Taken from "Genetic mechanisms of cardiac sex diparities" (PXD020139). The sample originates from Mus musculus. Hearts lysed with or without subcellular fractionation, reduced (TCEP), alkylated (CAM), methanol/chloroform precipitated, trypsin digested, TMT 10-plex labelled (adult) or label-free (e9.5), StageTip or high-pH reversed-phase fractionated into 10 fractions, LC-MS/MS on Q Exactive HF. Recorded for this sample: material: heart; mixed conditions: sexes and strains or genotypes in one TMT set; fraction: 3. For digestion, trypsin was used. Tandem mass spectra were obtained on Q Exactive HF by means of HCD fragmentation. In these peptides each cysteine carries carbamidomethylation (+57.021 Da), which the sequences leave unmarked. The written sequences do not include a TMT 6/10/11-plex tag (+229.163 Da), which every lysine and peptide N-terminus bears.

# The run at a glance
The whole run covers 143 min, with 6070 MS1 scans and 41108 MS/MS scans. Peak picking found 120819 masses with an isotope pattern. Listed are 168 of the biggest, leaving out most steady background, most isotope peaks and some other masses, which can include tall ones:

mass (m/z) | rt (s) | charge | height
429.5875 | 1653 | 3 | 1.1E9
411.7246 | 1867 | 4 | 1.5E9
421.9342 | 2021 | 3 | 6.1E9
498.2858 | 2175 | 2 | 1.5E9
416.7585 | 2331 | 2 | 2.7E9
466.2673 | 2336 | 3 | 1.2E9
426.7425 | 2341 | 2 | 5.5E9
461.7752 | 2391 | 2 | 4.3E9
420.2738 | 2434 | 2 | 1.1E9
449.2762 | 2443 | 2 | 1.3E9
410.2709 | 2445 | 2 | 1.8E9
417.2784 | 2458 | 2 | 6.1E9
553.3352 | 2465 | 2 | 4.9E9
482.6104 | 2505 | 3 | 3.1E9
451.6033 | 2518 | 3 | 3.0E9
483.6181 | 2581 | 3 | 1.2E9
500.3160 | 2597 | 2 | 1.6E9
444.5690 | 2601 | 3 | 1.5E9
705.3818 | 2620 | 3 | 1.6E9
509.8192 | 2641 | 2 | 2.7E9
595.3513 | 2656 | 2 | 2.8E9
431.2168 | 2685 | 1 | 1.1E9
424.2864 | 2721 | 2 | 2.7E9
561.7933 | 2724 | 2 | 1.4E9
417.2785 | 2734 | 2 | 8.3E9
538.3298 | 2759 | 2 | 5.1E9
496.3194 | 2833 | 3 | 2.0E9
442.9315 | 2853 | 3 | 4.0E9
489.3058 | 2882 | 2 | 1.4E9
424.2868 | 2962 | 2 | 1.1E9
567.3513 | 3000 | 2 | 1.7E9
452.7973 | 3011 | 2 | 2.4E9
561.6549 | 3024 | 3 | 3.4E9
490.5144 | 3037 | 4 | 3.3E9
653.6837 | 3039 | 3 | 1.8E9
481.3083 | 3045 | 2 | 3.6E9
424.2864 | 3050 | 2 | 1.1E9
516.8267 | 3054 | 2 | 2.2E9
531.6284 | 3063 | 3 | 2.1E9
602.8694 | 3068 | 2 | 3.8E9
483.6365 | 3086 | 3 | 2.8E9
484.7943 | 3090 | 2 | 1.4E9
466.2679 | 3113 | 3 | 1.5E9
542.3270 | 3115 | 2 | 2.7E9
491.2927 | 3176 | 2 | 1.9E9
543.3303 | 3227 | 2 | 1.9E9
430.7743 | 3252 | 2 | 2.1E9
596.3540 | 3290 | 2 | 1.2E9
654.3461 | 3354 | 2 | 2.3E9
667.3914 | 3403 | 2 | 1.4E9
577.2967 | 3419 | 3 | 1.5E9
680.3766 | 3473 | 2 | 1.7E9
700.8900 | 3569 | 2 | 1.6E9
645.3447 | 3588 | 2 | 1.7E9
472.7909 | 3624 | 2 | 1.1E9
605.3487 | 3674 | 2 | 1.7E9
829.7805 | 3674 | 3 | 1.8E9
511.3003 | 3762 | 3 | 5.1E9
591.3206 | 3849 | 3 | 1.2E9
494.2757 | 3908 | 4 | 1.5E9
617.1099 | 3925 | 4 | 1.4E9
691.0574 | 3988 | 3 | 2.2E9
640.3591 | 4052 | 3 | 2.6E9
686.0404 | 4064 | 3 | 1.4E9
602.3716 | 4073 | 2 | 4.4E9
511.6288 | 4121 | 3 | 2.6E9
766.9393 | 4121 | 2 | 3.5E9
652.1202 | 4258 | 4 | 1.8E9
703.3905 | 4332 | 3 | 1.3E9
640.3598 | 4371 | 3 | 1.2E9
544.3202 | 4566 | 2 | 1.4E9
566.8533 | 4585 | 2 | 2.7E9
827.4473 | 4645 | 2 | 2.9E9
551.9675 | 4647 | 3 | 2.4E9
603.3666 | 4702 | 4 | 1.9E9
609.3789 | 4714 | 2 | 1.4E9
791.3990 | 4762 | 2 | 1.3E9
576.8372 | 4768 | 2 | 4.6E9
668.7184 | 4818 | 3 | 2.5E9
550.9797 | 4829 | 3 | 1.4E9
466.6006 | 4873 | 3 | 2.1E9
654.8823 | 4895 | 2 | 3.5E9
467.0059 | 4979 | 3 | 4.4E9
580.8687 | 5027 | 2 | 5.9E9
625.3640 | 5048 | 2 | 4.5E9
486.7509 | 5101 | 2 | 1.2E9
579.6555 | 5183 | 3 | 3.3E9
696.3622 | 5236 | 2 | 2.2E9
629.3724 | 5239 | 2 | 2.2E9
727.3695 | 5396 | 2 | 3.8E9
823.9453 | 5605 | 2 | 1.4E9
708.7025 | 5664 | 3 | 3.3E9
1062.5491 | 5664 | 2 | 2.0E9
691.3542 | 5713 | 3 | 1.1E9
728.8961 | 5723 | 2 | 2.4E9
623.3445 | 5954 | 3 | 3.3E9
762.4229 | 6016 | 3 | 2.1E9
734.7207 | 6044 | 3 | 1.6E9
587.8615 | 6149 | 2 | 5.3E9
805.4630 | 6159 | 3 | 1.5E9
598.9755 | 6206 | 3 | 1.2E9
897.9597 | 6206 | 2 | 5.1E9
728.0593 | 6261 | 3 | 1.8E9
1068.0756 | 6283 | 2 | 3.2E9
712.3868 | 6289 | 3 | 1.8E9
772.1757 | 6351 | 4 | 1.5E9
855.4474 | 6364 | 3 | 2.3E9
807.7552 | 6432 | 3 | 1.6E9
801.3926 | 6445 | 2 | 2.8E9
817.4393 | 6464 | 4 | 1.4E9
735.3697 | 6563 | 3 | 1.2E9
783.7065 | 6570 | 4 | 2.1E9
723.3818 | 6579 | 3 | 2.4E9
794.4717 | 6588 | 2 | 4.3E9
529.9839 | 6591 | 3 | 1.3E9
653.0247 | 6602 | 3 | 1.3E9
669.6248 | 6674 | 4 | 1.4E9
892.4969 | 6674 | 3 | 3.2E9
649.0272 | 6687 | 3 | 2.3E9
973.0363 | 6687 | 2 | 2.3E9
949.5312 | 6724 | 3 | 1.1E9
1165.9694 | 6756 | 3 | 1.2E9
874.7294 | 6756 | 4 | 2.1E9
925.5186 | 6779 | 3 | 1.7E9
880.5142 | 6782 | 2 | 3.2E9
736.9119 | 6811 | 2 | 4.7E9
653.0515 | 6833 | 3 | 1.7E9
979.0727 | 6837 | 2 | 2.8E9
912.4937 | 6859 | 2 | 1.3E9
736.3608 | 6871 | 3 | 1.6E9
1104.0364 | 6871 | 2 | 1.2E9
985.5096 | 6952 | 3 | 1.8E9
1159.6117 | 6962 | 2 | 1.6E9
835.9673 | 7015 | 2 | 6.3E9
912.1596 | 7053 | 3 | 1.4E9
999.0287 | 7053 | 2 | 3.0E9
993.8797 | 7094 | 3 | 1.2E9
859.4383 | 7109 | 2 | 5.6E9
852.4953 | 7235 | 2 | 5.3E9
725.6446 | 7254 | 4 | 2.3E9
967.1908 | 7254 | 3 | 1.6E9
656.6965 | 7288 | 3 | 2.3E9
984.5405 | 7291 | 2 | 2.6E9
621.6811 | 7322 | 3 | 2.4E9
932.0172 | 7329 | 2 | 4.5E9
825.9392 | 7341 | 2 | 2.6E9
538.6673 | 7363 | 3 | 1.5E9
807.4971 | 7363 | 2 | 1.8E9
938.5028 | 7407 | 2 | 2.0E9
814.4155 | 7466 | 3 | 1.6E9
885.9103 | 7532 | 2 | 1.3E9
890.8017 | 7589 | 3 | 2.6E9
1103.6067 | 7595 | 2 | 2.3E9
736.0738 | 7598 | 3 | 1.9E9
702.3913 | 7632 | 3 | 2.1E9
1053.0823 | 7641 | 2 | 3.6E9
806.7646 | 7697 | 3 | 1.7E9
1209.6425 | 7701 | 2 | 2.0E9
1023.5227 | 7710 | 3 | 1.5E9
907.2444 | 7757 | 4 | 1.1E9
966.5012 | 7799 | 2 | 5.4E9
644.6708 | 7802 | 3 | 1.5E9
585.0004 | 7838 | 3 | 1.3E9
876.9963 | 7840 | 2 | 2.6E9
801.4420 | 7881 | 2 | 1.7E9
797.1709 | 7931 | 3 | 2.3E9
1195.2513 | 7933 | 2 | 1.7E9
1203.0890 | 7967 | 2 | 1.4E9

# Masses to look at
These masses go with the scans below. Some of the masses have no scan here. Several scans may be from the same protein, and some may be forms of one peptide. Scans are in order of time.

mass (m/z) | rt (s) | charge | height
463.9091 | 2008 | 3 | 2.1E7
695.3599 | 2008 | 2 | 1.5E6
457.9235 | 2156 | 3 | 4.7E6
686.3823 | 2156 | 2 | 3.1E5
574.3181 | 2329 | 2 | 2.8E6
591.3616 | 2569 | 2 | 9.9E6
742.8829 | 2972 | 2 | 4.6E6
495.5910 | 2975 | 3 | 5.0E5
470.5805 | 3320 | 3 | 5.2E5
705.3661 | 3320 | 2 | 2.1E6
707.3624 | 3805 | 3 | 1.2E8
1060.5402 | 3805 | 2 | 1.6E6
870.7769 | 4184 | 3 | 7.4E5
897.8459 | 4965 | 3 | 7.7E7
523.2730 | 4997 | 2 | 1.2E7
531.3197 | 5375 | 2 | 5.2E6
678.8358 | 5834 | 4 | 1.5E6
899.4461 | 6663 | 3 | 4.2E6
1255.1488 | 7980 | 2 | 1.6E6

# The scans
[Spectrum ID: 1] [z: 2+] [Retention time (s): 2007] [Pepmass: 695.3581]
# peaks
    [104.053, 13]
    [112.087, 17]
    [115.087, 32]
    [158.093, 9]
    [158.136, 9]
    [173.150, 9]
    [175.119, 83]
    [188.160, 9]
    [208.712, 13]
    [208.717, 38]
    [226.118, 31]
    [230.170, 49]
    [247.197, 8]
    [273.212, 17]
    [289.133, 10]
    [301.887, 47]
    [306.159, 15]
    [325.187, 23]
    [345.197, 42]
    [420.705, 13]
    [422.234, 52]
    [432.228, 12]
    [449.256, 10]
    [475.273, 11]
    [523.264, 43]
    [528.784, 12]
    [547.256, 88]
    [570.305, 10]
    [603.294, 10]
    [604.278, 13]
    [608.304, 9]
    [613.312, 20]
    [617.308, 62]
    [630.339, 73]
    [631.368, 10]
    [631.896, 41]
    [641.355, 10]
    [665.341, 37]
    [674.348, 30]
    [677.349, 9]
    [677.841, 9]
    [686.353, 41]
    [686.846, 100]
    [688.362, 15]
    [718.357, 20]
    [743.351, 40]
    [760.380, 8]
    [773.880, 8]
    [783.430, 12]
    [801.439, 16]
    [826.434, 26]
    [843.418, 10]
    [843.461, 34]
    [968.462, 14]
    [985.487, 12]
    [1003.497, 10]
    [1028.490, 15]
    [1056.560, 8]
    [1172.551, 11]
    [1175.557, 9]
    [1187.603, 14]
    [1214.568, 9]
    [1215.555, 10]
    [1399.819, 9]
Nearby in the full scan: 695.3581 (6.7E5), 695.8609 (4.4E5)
Match: DSDGRPQVMR
Estimated probability: 99%
Runners-up: none found
Assignments:
175.119 y1
306.159 y2
630.339 y5
843.461 y7
422.234 y7^2
523.264 y9^2
345.197 b1
432.228 b2
547.256 b3
604.278 b4
760.380 b5
985.487 b7
608.304 b9^2
158.093 y1-NH3
289.133 y2-NH3
613.312 y5-NH3
826.434 y7-NH3
1028.490 y9-NH3
743.351 b5-NH3
420.705 b6-NH3^2
968.462 b7-NH3
686.353 parent-H2O^2
686.846 parent-NH3^2
226.118 PQ internal
325.187 PQV internal
104.053 imm M
112.087 imm R-NH3
230.170 cleaved tag

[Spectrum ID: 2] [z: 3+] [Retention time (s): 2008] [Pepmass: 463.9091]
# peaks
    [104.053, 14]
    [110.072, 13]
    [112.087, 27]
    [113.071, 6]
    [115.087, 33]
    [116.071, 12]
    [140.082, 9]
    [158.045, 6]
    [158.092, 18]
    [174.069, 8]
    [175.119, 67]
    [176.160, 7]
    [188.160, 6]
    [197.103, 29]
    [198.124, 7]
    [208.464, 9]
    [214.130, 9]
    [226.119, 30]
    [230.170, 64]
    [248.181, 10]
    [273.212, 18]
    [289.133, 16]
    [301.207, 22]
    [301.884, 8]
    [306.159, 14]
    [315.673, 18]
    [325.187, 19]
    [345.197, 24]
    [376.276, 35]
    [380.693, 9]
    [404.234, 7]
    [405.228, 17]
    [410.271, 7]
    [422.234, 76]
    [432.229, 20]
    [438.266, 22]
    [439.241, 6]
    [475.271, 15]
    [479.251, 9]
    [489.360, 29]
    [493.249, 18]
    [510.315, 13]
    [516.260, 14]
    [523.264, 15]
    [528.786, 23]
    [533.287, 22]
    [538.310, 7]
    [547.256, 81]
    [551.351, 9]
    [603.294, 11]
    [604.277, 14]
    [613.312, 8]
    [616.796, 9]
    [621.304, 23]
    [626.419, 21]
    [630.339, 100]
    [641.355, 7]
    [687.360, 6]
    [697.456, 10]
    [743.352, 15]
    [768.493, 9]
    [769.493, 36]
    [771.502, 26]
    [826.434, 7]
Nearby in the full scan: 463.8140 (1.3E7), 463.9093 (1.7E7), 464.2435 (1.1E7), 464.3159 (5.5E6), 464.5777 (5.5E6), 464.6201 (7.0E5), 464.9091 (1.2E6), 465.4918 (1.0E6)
Same neutral mass as scan 1, at another charge and at about the same time. Recurring here: scan 1's b2, b3, b4, y1, y2, y5, y7^2 and y9^2.
Match: DSDGRPQVMR
Estimated probability: 99%
Runners-up: none found
Assignments:
175.119 y1
306.159 y2
405.228 y3
533.287 y4
630.339 y5
315.673 y5^2
422.234 y7^2
523.264 y9^2
345.197 b1
432.229 b2
547.256 b3
604.277 b4
380.693 b5^2
493.249 b7^2
158.092 y1-NH3
289.133 y2-NH3
516.260 y4-NH3
613.312 y5-NH3
826.434 y7-NH3
743.352 b5-NH3
404.234 a2
198.124 PQ-CO internal
214.130 GR internal
226.119 PQ internal
325.187 PQV internal
439.241 GRPQ internal
104.053 imm M
112.087 imm R-NH3
230.170 cleaved tag

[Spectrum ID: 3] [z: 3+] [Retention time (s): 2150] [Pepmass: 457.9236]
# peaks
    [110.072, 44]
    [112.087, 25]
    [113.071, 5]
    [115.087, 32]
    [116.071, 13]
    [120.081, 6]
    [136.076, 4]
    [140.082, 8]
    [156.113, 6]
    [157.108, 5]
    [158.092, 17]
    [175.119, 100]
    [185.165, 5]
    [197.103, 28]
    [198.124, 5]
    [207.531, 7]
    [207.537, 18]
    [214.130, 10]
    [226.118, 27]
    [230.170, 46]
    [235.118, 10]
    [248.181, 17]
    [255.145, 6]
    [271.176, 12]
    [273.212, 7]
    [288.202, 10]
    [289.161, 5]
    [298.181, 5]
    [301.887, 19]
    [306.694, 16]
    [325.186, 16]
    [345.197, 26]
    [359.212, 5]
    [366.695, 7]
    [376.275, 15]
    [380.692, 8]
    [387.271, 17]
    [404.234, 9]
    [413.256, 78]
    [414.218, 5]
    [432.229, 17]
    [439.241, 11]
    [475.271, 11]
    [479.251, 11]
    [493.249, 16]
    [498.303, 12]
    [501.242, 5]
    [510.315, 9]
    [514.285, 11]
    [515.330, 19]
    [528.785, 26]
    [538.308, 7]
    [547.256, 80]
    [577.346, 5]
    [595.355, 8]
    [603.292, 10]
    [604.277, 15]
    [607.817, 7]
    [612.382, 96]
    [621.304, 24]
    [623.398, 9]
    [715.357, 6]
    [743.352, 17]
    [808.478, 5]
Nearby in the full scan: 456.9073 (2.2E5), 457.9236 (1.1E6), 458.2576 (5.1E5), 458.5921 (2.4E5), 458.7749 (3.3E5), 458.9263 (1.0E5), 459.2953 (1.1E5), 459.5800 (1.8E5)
Match: DSDGRPQVIR
Estimated probability: 99%
Runners-up: none found
Assignments:
175.119 y1
288.202 y2
387.271 y3
515.330 y4
612.382 y5
306.694 y5^2
413.256 y7^2
514.285 y9^2
345.197 b1
432.229 b2
547.256 b3
604.277 b4
380.692 b5^2
493.249 b7^2
157.108 y1-H2O
158.092 y1-NH3
271.176 y2-NH3
498.303 y4-NH3
595.355 y5-NH3
298.181 y5-NH3^2
808.478 y7-NH3
414.218 b2-H2O
743.352 b5-NH3
404.234 a2
198.124 PQ-CO internal
214.130 GR internal
226.118 PQ internal
325.186 PQV internal
439.241 GRPQ internal
112.087 imm R-NH3
230.170 cleaved tag

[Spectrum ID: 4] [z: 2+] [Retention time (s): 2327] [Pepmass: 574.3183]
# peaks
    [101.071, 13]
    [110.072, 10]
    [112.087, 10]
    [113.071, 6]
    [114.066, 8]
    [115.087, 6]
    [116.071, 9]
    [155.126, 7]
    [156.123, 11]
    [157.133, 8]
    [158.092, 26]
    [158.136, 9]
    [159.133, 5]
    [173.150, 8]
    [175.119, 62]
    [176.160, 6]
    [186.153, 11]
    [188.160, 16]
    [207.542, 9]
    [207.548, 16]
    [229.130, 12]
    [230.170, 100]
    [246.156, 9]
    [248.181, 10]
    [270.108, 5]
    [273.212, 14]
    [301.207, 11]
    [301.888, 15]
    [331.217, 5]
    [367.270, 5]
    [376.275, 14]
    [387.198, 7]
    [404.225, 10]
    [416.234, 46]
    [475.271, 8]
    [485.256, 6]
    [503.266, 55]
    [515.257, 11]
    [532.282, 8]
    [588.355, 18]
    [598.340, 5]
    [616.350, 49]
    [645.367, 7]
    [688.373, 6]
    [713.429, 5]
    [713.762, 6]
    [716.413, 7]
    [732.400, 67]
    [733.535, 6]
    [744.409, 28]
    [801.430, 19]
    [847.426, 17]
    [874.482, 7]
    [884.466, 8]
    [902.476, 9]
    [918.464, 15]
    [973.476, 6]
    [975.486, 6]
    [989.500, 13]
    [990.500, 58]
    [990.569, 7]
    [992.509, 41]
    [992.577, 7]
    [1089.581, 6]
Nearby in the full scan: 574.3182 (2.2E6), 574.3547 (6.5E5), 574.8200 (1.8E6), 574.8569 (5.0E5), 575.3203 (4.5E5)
Match: ADSIQGTAR
Estimated probability: 99%
Runners-up: none found
Assignments:
175.119 y1
246.156 y2
404.225 y4
532.282 y5
645.367 y6
732.400 y7
847.426 y8
301.207 b1
416.234 b2
503.266 b3
616.350 b4
744.409 b5
801.430 b6
902.476 b7
158.092 y1-NH3
229.130 y2-NH3
387.198 y4-NH3
515.257 y5-NH3
485.256 b3-H2O
598.340 b4-H2O
884.466 b7-H2O
273.212 a1
475.271 a3
588.355 a4
716.413 a5
874.482 a7
101.071 imm Q
112.087 imm R-NH3
230.170 cleaved tag

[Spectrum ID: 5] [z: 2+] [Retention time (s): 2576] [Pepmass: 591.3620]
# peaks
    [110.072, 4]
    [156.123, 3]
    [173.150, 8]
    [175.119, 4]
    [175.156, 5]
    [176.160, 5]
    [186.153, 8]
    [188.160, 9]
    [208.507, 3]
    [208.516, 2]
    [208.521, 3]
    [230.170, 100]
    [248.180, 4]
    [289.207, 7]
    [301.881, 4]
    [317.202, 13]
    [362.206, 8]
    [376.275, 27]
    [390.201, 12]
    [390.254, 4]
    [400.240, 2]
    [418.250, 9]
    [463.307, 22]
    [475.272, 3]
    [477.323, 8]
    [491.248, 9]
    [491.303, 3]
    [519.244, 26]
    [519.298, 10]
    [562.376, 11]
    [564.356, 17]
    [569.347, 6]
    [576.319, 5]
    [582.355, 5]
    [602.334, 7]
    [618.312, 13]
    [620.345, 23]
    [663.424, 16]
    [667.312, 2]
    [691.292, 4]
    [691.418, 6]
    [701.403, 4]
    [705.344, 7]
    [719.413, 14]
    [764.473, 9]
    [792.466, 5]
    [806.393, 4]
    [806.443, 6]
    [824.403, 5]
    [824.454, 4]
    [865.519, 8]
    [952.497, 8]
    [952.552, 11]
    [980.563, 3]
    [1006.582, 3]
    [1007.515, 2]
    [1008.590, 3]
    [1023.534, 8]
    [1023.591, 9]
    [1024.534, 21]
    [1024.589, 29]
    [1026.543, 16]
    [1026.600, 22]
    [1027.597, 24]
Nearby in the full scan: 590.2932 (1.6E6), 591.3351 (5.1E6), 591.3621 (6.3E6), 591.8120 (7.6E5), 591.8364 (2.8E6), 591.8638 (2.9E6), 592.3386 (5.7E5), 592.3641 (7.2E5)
Match: STTTVSK
Estimated probability: 99%
Runners-up: none found
Assignments:
376.275 y1
463.307 y2
562.376 y3
663.424 y4
764.473 y5
865.519 y6
317.202 b1
418.250 b2
519.298 b3
620.345 b4
719.413 b5
806.443 b6
400.240 b2-H2O
602.334 b4-H2O
701.403 b5-H2O
289.207 a1
390.254 a2
491.303 a3
691.418 a5
582.355 parent-H2O^2
230.170 cleaved tag

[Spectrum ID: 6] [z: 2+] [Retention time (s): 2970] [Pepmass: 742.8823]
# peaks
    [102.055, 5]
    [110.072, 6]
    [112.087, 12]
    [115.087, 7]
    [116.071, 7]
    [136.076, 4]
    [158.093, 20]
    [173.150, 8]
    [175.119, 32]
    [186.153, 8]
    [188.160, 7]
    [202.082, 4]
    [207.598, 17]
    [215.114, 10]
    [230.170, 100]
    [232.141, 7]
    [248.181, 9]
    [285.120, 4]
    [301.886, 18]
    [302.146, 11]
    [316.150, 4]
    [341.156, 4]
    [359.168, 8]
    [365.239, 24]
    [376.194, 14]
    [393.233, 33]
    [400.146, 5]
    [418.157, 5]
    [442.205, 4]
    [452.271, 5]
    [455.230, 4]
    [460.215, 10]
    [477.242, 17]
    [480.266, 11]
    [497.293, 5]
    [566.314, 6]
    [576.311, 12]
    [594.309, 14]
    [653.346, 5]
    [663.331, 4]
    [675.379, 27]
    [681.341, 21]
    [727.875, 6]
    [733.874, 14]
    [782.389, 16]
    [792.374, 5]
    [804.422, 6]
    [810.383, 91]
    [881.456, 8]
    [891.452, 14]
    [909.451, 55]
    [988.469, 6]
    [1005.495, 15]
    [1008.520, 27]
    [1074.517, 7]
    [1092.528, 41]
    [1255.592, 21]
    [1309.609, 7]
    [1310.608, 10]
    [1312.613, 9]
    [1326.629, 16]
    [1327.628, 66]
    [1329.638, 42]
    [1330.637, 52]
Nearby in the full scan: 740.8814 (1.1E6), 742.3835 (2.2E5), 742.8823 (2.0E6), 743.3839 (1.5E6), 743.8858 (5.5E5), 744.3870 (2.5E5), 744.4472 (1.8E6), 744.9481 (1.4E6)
Match: YSNSEVVTGSGR
Estimated probability: 99%
Runners-up: none found
Assignments:
175.119 y1
232.141 y2
376.194 y4
477.242 y5
576.311 y6
675.379 y7
804.422 y8
891.452 y9
1005.495 y10
1092.528 y11
393.233 b1
480.266 b2
594.309 b3
681.341 b4
810.383 b5
909.451 b6
1008.520 b7
158.093 y1-NH3
215.114 y2-NH3
302.146 y3-NH3
359.168 y4-NH3
460.215 y5-NH3
988.469 y10-NH3
1074.517 y11-H2O
663.331 b4-H2O
792.374 b5-H2O
365.239 a1
452.271 a2
566.314 a3
653.346 a4
782.389 a5
881.456 a6
733.874 parent-H2O^2
202.082 SN internal
316.150 SEV internal
418.157 SNSE internal
102.055 imm E
112.087 imm R-NH3
136.076 imm Y
230.170 cleaved tag

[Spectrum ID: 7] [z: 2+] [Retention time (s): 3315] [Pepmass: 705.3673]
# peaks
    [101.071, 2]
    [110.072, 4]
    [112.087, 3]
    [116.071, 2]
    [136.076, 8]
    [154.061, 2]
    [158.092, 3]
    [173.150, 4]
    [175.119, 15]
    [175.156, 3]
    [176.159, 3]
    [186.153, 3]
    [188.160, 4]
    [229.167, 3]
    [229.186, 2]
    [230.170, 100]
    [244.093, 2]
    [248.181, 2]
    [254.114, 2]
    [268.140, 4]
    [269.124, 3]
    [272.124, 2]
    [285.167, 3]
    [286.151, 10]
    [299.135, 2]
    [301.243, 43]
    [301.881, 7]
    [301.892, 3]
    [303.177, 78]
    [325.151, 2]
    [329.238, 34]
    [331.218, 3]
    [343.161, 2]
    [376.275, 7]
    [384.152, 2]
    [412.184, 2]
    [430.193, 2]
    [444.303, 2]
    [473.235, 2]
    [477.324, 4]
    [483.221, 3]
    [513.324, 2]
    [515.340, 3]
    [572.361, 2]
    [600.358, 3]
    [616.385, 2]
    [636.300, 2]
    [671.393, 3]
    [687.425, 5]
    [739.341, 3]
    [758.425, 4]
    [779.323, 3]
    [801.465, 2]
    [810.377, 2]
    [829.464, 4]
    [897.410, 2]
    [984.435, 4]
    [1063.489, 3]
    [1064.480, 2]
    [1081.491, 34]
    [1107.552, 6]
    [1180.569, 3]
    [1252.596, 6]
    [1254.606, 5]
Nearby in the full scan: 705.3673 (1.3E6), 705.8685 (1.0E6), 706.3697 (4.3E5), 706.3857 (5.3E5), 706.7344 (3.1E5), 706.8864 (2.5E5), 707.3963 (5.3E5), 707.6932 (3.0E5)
Match: VPSSASAYDQR
Estimated probability: 99%
Runners-up: none found
Assignments:
175.119 y1
303.177 y2
739.341 y6
810.377 y7
897.410 y8
984.435 y9
1081.491 y10
329.238 b1
513.324 b3
600.358 b4
671.393 b5
758.425 b6
829.464 b7
1107.552 b9
158.092 y1-NH3
285.167 y2-H2O
286.151 y2-NH3
1063.489 y10-H2O
301.243 a1
572.361 a4
801.465 a7
244.093 DQ internal
254.114 PSS-H2O internal
272.124 PSS internal
343.161 PSSA internal
430.193 PSSAS internal
101.071 imm Q
112.087 imm R-NH3
136.076 imm Y
230.170 cleaved tag

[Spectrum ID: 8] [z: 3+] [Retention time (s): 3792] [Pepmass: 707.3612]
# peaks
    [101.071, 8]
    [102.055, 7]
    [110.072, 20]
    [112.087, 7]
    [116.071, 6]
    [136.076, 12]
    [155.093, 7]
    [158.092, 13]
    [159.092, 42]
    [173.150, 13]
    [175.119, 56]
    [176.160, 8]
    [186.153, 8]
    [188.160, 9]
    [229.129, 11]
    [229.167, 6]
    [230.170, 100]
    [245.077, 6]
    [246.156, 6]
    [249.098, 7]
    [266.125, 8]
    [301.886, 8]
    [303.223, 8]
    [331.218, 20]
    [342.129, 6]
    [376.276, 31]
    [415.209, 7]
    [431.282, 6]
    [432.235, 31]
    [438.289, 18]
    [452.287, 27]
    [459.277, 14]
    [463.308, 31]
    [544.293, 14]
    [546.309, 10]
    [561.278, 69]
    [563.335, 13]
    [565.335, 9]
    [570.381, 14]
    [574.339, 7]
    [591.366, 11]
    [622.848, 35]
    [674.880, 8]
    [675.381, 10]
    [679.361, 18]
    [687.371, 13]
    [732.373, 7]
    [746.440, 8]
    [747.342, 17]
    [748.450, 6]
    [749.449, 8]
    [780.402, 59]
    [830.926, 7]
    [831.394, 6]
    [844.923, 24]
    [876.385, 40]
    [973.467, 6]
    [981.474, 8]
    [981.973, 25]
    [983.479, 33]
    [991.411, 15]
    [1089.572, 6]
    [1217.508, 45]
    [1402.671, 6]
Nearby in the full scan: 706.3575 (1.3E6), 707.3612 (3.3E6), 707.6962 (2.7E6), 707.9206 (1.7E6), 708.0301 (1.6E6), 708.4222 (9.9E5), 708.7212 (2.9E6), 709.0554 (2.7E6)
Match: TQSKPEDEADEWAR
Estimated probability: 99%
Runners-up: none found
Assignments:
175.119 y1
246.156 y2
432.235 y3
561.278 y4
747.342 y6
876.385 y7
991.411 y8
1217.508 y10
331.218 b1
459.277 b2
546.309 b3
452.287 b4^2
565.335 b6^2
622.848 b7^2
687.371 b8^2
780.402 b10^2
844.923 b11^2
158.092 y1-NH3
229.129 y2-NH3
415.209 y3-NH3
303.223 a1
431.282 a2
245.077 ED internal
342.129 PED internal
101.071 imm Q
102.055 imm E
112.087 imm R-NH3
159.092 imm W
230.170 cleaved tag

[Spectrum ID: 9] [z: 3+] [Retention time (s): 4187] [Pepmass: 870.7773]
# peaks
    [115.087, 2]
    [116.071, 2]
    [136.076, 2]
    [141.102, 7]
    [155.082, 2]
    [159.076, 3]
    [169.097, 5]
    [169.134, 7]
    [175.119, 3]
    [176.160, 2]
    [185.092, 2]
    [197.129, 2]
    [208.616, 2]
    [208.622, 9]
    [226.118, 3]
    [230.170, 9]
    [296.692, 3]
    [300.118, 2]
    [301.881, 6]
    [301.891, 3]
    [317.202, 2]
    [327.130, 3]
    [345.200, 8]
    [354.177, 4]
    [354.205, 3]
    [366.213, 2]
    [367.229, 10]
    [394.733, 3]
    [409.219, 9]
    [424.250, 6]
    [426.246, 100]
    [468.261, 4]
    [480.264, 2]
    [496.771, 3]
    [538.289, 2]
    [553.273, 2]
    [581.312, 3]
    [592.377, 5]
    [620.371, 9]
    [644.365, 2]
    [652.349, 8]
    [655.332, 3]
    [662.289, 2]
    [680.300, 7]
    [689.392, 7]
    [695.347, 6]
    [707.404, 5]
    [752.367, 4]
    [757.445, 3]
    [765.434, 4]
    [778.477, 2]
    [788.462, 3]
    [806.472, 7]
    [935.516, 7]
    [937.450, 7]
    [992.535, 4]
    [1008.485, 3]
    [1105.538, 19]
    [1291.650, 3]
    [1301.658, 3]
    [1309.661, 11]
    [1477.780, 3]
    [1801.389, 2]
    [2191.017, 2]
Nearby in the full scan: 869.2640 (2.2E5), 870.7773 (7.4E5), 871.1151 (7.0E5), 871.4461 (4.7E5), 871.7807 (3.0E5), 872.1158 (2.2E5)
Match: HGPVSVEGTTDPVPAGQGPGDPGPR
Estimated probability: 99%
Runners-up: none found
Assignments:
175.119 y1
426.246 y4
695.347 y7
752.367 y8
937.450 y10
1008.485 y11
1105.538 y12
553.273 y12^2
1301.658 y14
367.229 b1
424.250 b2
620.371 b4
707.404 b5
354.205 b5^2
806.472 b6
935.516 b7
468.261 b7^2
992.535 b8
496.771 b8^2
1309.661 b11
655.332 b11^2
409.219 y4-NH3
689.392 b5-H2O
345.200 b5-H2O^2
788.462 b6-H2O
394.733 b6-H2O^2
538.289 b9-H2O^2
1291.650 b11-H2O
592.377 a4
778.477 a6
141.102 PA-CO internal
155.082 GP internal
159.076 GT internal
169.097 PA internal
169.134 PV-CO internal
197.129 PV internal
226.118 PAG internal
327.130 GPGD internal
354.177 PAGQ internal
230.170 cleaved tag

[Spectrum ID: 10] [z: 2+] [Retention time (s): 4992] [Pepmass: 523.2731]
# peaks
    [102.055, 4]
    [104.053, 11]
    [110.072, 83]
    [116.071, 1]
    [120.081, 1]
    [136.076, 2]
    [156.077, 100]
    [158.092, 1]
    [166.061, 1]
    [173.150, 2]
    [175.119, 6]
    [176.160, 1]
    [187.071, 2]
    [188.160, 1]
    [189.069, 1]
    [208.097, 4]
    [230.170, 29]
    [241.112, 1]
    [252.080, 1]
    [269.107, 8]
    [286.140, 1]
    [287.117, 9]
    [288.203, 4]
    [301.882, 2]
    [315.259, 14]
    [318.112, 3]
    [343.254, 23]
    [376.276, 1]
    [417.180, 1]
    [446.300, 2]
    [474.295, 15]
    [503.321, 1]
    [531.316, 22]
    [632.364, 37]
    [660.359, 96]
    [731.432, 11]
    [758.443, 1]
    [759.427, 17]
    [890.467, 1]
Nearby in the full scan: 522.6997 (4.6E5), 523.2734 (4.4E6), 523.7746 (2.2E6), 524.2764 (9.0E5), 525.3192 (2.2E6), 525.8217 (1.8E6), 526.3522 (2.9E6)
Match: IMGEVMH
Estimated probability: 98%
Runners-up: none found
Assignments:
156.077 y1
287.117 y2
343.254 b1
474.295 b2
531.316 b3
660.359 b4
759.427 b5
890.467 b6
269.107 y2-H2O
315.259 a1
446.300 a2
503.321 a3
632.364 a4
731.432 a5
187.071 GE internal
189.069 MG internal
286.140 GEV internal
318.112 MGE internal
417.180 MGEV internal
102.055 imm E
104.053 imm M
110.072 imm H
230.170 cleaved tag

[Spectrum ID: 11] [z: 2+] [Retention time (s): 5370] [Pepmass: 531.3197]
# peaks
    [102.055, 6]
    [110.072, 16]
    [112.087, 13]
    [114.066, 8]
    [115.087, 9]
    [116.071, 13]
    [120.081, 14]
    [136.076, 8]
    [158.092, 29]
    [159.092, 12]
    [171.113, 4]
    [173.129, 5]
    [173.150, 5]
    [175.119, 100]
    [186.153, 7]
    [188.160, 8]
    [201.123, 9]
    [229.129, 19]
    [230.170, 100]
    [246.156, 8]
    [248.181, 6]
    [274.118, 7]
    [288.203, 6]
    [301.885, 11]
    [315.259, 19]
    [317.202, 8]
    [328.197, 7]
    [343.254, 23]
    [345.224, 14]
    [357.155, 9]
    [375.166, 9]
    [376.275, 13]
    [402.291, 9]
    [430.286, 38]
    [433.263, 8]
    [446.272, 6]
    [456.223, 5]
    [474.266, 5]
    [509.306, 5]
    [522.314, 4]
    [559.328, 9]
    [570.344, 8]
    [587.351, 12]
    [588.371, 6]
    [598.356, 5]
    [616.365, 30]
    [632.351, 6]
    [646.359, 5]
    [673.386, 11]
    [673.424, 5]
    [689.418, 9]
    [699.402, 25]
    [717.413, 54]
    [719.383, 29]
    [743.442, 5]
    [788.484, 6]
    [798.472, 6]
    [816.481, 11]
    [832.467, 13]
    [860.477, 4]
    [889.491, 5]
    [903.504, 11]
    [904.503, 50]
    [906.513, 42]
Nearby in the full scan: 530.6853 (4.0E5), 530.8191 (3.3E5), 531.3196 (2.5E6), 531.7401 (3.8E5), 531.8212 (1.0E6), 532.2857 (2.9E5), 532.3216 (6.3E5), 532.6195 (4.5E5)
Match: LSWTVAR
Estimated probability: 99%
Runners-up: none found
Assignments:
175.119 y1
246.156 y2
345.224 y3
446.272 y4
632.351 y5
719.383 y6
343.254 b1
430.286 b2
616.365 b3
717.413 b4
816.481 b5
158.092 y1-NH3
229.129 y2-NH3
328.197 y3-NH3
598.356 b3-H2O
699.402 b4-H2O
798.472 b5-H2O
315.259 a1
402.291 a2
588.371 a3
689.418 a4
788.484 a5
522.314 parent-H2O^2
171.113 VA internal
173.129 TV-CO internal
201.123 TV internal
274.118 SW internal
357.155 SWT-H2O internal
375.166 SWT internal
112.087 imm R-NH3
159.092 imm W
230.170 cleaved tag

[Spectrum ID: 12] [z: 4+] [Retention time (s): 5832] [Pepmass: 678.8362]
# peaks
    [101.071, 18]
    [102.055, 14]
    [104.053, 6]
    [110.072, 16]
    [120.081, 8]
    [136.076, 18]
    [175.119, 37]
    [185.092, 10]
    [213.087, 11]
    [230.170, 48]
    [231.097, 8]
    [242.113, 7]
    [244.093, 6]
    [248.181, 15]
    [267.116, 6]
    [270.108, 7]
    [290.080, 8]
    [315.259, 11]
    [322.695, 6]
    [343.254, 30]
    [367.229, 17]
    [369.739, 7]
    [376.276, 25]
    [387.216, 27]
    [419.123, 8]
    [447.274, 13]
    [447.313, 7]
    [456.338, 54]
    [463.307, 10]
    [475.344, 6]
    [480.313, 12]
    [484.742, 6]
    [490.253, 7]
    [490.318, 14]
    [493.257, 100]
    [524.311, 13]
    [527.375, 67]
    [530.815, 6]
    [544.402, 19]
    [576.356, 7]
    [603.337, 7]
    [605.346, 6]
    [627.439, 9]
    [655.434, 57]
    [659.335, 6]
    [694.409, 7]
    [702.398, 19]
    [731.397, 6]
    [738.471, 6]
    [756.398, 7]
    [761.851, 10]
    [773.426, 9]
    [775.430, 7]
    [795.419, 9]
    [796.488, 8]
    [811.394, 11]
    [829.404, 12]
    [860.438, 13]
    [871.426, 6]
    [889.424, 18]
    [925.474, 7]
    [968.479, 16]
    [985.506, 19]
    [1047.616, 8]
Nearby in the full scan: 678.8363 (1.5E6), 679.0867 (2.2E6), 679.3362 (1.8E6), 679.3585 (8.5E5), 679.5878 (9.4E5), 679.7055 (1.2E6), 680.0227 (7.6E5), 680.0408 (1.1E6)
Match: ILAQM[Oxidation]TGTEYMQDPDEEALRR
Estimated probability: 80%
Runners-up: ILAQMTGTEYM[Oxidation]QDPDEEALRR [10%]
Same sequence; the site is what is uncertain.
Assignments, assuming the first:
175.119 y1
322.695 y5^2
773.426 y6
387.216 y6^2
985.506 y8
493.257 y8^2
761.851 y12^2
343.254 b1
456.338 b2
527.375 b3
655.434 b4
756.398 y6-NH3
871.426 y7-NH3
968.479 y8-NH3
484.742 y8-NH3^2
738.471 b5-CH4SO
315.259 a1
627.439 a4
185.092 DP-CO internal
213.087 DP internal
231.097 TE internal
244.093 QD internal
101.071 imm Q
102.055 imm E
104.053 imm M
136.076 imm Y
230.170 cleaved tag

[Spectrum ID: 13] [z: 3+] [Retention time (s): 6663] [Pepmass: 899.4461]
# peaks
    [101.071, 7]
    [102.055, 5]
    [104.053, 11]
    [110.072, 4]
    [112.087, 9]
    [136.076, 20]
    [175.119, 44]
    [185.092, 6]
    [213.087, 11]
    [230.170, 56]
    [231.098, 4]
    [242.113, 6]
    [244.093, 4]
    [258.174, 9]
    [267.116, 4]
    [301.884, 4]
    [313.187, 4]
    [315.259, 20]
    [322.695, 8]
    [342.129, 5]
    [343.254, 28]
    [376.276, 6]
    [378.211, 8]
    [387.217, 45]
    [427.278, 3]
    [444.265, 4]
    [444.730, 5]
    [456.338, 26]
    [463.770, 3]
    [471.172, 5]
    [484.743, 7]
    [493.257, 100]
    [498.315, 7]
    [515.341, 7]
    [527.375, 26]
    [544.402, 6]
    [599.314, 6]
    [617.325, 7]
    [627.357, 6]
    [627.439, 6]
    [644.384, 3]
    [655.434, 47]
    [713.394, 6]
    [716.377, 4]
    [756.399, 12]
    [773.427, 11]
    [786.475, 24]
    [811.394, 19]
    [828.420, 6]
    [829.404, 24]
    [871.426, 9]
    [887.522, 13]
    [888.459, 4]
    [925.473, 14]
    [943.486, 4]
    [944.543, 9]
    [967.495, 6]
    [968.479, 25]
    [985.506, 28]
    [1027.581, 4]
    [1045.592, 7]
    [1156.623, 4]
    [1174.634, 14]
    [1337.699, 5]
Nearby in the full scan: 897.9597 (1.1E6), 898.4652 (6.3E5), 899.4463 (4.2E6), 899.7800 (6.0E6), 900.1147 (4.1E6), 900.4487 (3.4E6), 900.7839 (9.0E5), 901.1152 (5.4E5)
Match: ILAQMTGTEYMQDPDEEALRR
Estimated probability: 99%
Runners-up: none found
Assignments:
175.119 y1
515.341 y4
258.174 y4^2
644.384 y5
322.695 y5^2
773.427 y6
387.217 y6^2
888.459 y7
444.730 y7^2
985.506 y8
493.257 y8^2
343.254 b1
456.338 b2
527.375 b3
655.434 b4
786.475 b5
887.522 b6
944.543 b7
1045.592 b8
1174.634 b9
1337.699 b10
427.278 y3-NH3
498.315 y4-NH3
627.357 y5-NH3
756.399 y6-NH3
378.211 y6-H2O^2
871.426 y7-NH3
967.495 y8-H2O
968.479 y8-NH3
484.743 y8-NH3^2
1027.581 b8-H2O
1156.623 b9-H2O
315.259 a1
627.439 a4
185.092 DP-CO internal
213.087 DP internal
231.098 TE internal
244.093 QD internal
313.187 LAQ internal
342.129 PDE internal
471.172 PDEE internal
101.071 imm Q
102.055 imm E
104.053 imm M
112.087 imm R-NH3
136.076 imm Y
230.170 cleaved tag

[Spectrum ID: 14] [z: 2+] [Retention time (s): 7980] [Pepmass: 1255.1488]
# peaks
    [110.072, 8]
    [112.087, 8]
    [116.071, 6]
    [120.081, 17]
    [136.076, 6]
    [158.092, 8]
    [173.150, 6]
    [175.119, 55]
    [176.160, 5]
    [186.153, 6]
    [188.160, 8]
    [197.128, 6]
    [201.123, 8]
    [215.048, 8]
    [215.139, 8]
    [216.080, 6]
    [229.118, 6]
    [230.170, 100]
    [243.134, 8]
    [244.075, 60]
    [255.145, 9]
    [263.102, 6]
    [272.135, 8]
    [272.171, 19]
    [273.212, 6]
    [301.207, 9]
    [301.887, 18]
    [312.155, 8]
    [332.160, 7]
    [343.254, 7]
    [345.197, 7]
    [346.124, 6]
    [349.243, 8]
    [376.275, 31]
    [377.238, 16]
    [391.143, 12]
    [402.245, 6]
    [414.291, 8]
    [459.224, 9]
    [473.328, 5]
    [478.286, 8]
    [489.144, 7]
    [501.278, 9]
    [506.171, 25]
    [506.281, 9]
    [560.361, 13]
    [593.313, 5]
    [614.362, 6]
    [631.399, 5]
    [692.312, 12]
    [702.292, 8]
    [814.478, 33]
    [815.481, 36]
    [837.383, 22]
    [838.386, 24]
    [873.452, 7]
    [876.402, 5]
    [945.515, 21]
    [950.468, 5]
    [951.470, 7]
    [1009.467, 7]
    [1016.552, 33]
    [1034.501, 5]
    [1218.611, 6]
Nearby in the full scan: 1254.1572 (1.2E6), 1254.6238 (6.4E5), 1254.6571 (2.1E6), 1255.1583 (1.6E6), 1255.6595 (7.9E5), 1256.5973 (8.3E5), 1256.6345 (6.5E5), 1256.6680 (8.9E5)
Match: FESEDLTSVVELDGLLEINR picked at isotope +2
Estimated probability: 75%
Runners-up: none found
Assignments:
175.119 y1
402.245 y3
814.478 y7
377.238 b1
506.281 b2
593.313 b3
837.383 b5
950.468 b6
158.092 y1-NH3
272.135 y2-NH3
349.243 a1
478.286 a2
346.124 ESE internal
112.087 imm R-NH3
120.081 imm F
230.170 cleaved tag
815.481 y7+i
838.386 b5+i
951.470 b6+i

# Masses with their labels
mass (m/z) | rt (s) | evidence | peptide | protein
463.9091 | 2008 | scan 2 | DSDGRPQVMR | Tnxb
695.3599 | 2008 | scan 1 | DSDGRPQVMR | Tnxb
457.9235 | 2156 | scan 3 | DSDGRPQVIR | Tnxb
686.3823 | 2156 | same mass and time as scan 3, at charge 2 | DSDGRPQVIR | Tnxb
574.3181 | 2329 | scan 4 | ADSIQGTAR | Tnxb
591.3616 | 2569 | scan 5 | STTTVSK | Ldb3
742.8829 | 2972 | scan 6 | YSNSEVVTGSGR | Cyfip1
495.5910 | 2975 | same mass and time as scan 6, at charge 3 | YSNSEVVTGSGR | Cyfip1
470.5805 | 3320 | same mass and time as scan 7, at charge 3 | VPSSASAYDQR | Tnxb
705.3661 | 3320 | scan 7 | VPSSASAYDQR | Tnxb
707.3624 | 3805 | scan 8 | TQSKPEDEADEWAR | Ldb3
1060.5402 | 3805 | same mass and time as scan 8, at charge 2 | TQSKPEDEADEWAR | Ldb3
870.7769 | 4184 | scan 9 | HGPVSVEGTTDPVPAGQGPGDPGPR | Tnxb
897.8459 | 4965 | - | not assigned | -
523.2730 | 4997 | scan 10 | IMGEVMH | Ldb3
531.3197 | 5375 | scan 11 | LSWTVAR | Tnxb
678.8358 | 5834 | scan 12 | ILAQM[Oxidation]TGTEYMQDPDEEALRR (site uncertain) | Ldb3
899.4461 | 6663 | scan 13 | ILAQMTGTEYMQDPDEEALRR | Ldb3
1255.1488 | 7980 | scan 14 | FESEDLTSVVELDGLLEINR picked at isotope +2 (uncertain) | Cyfip1, if the peptide is right

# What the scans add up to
- Scans 1, 2, 3, 4, 7, 9 and 11: 6 peptides of Tenascin XB (Tnxb, A0A5F8MPH8). These scans cover residues 785-795, 1502-1508, 2453-2462, 2666-2675, 3745-3769 and 3854-3862 of its 4356 residues.
- Scans 5, 8, 10, 12 and 13: 4 peptides of LIM domain-binding protein 3 (Ldb3, Q9JKS4). These scans cover residues 249-262, 274-294, 501-507 and 613-619 of its 723 residues.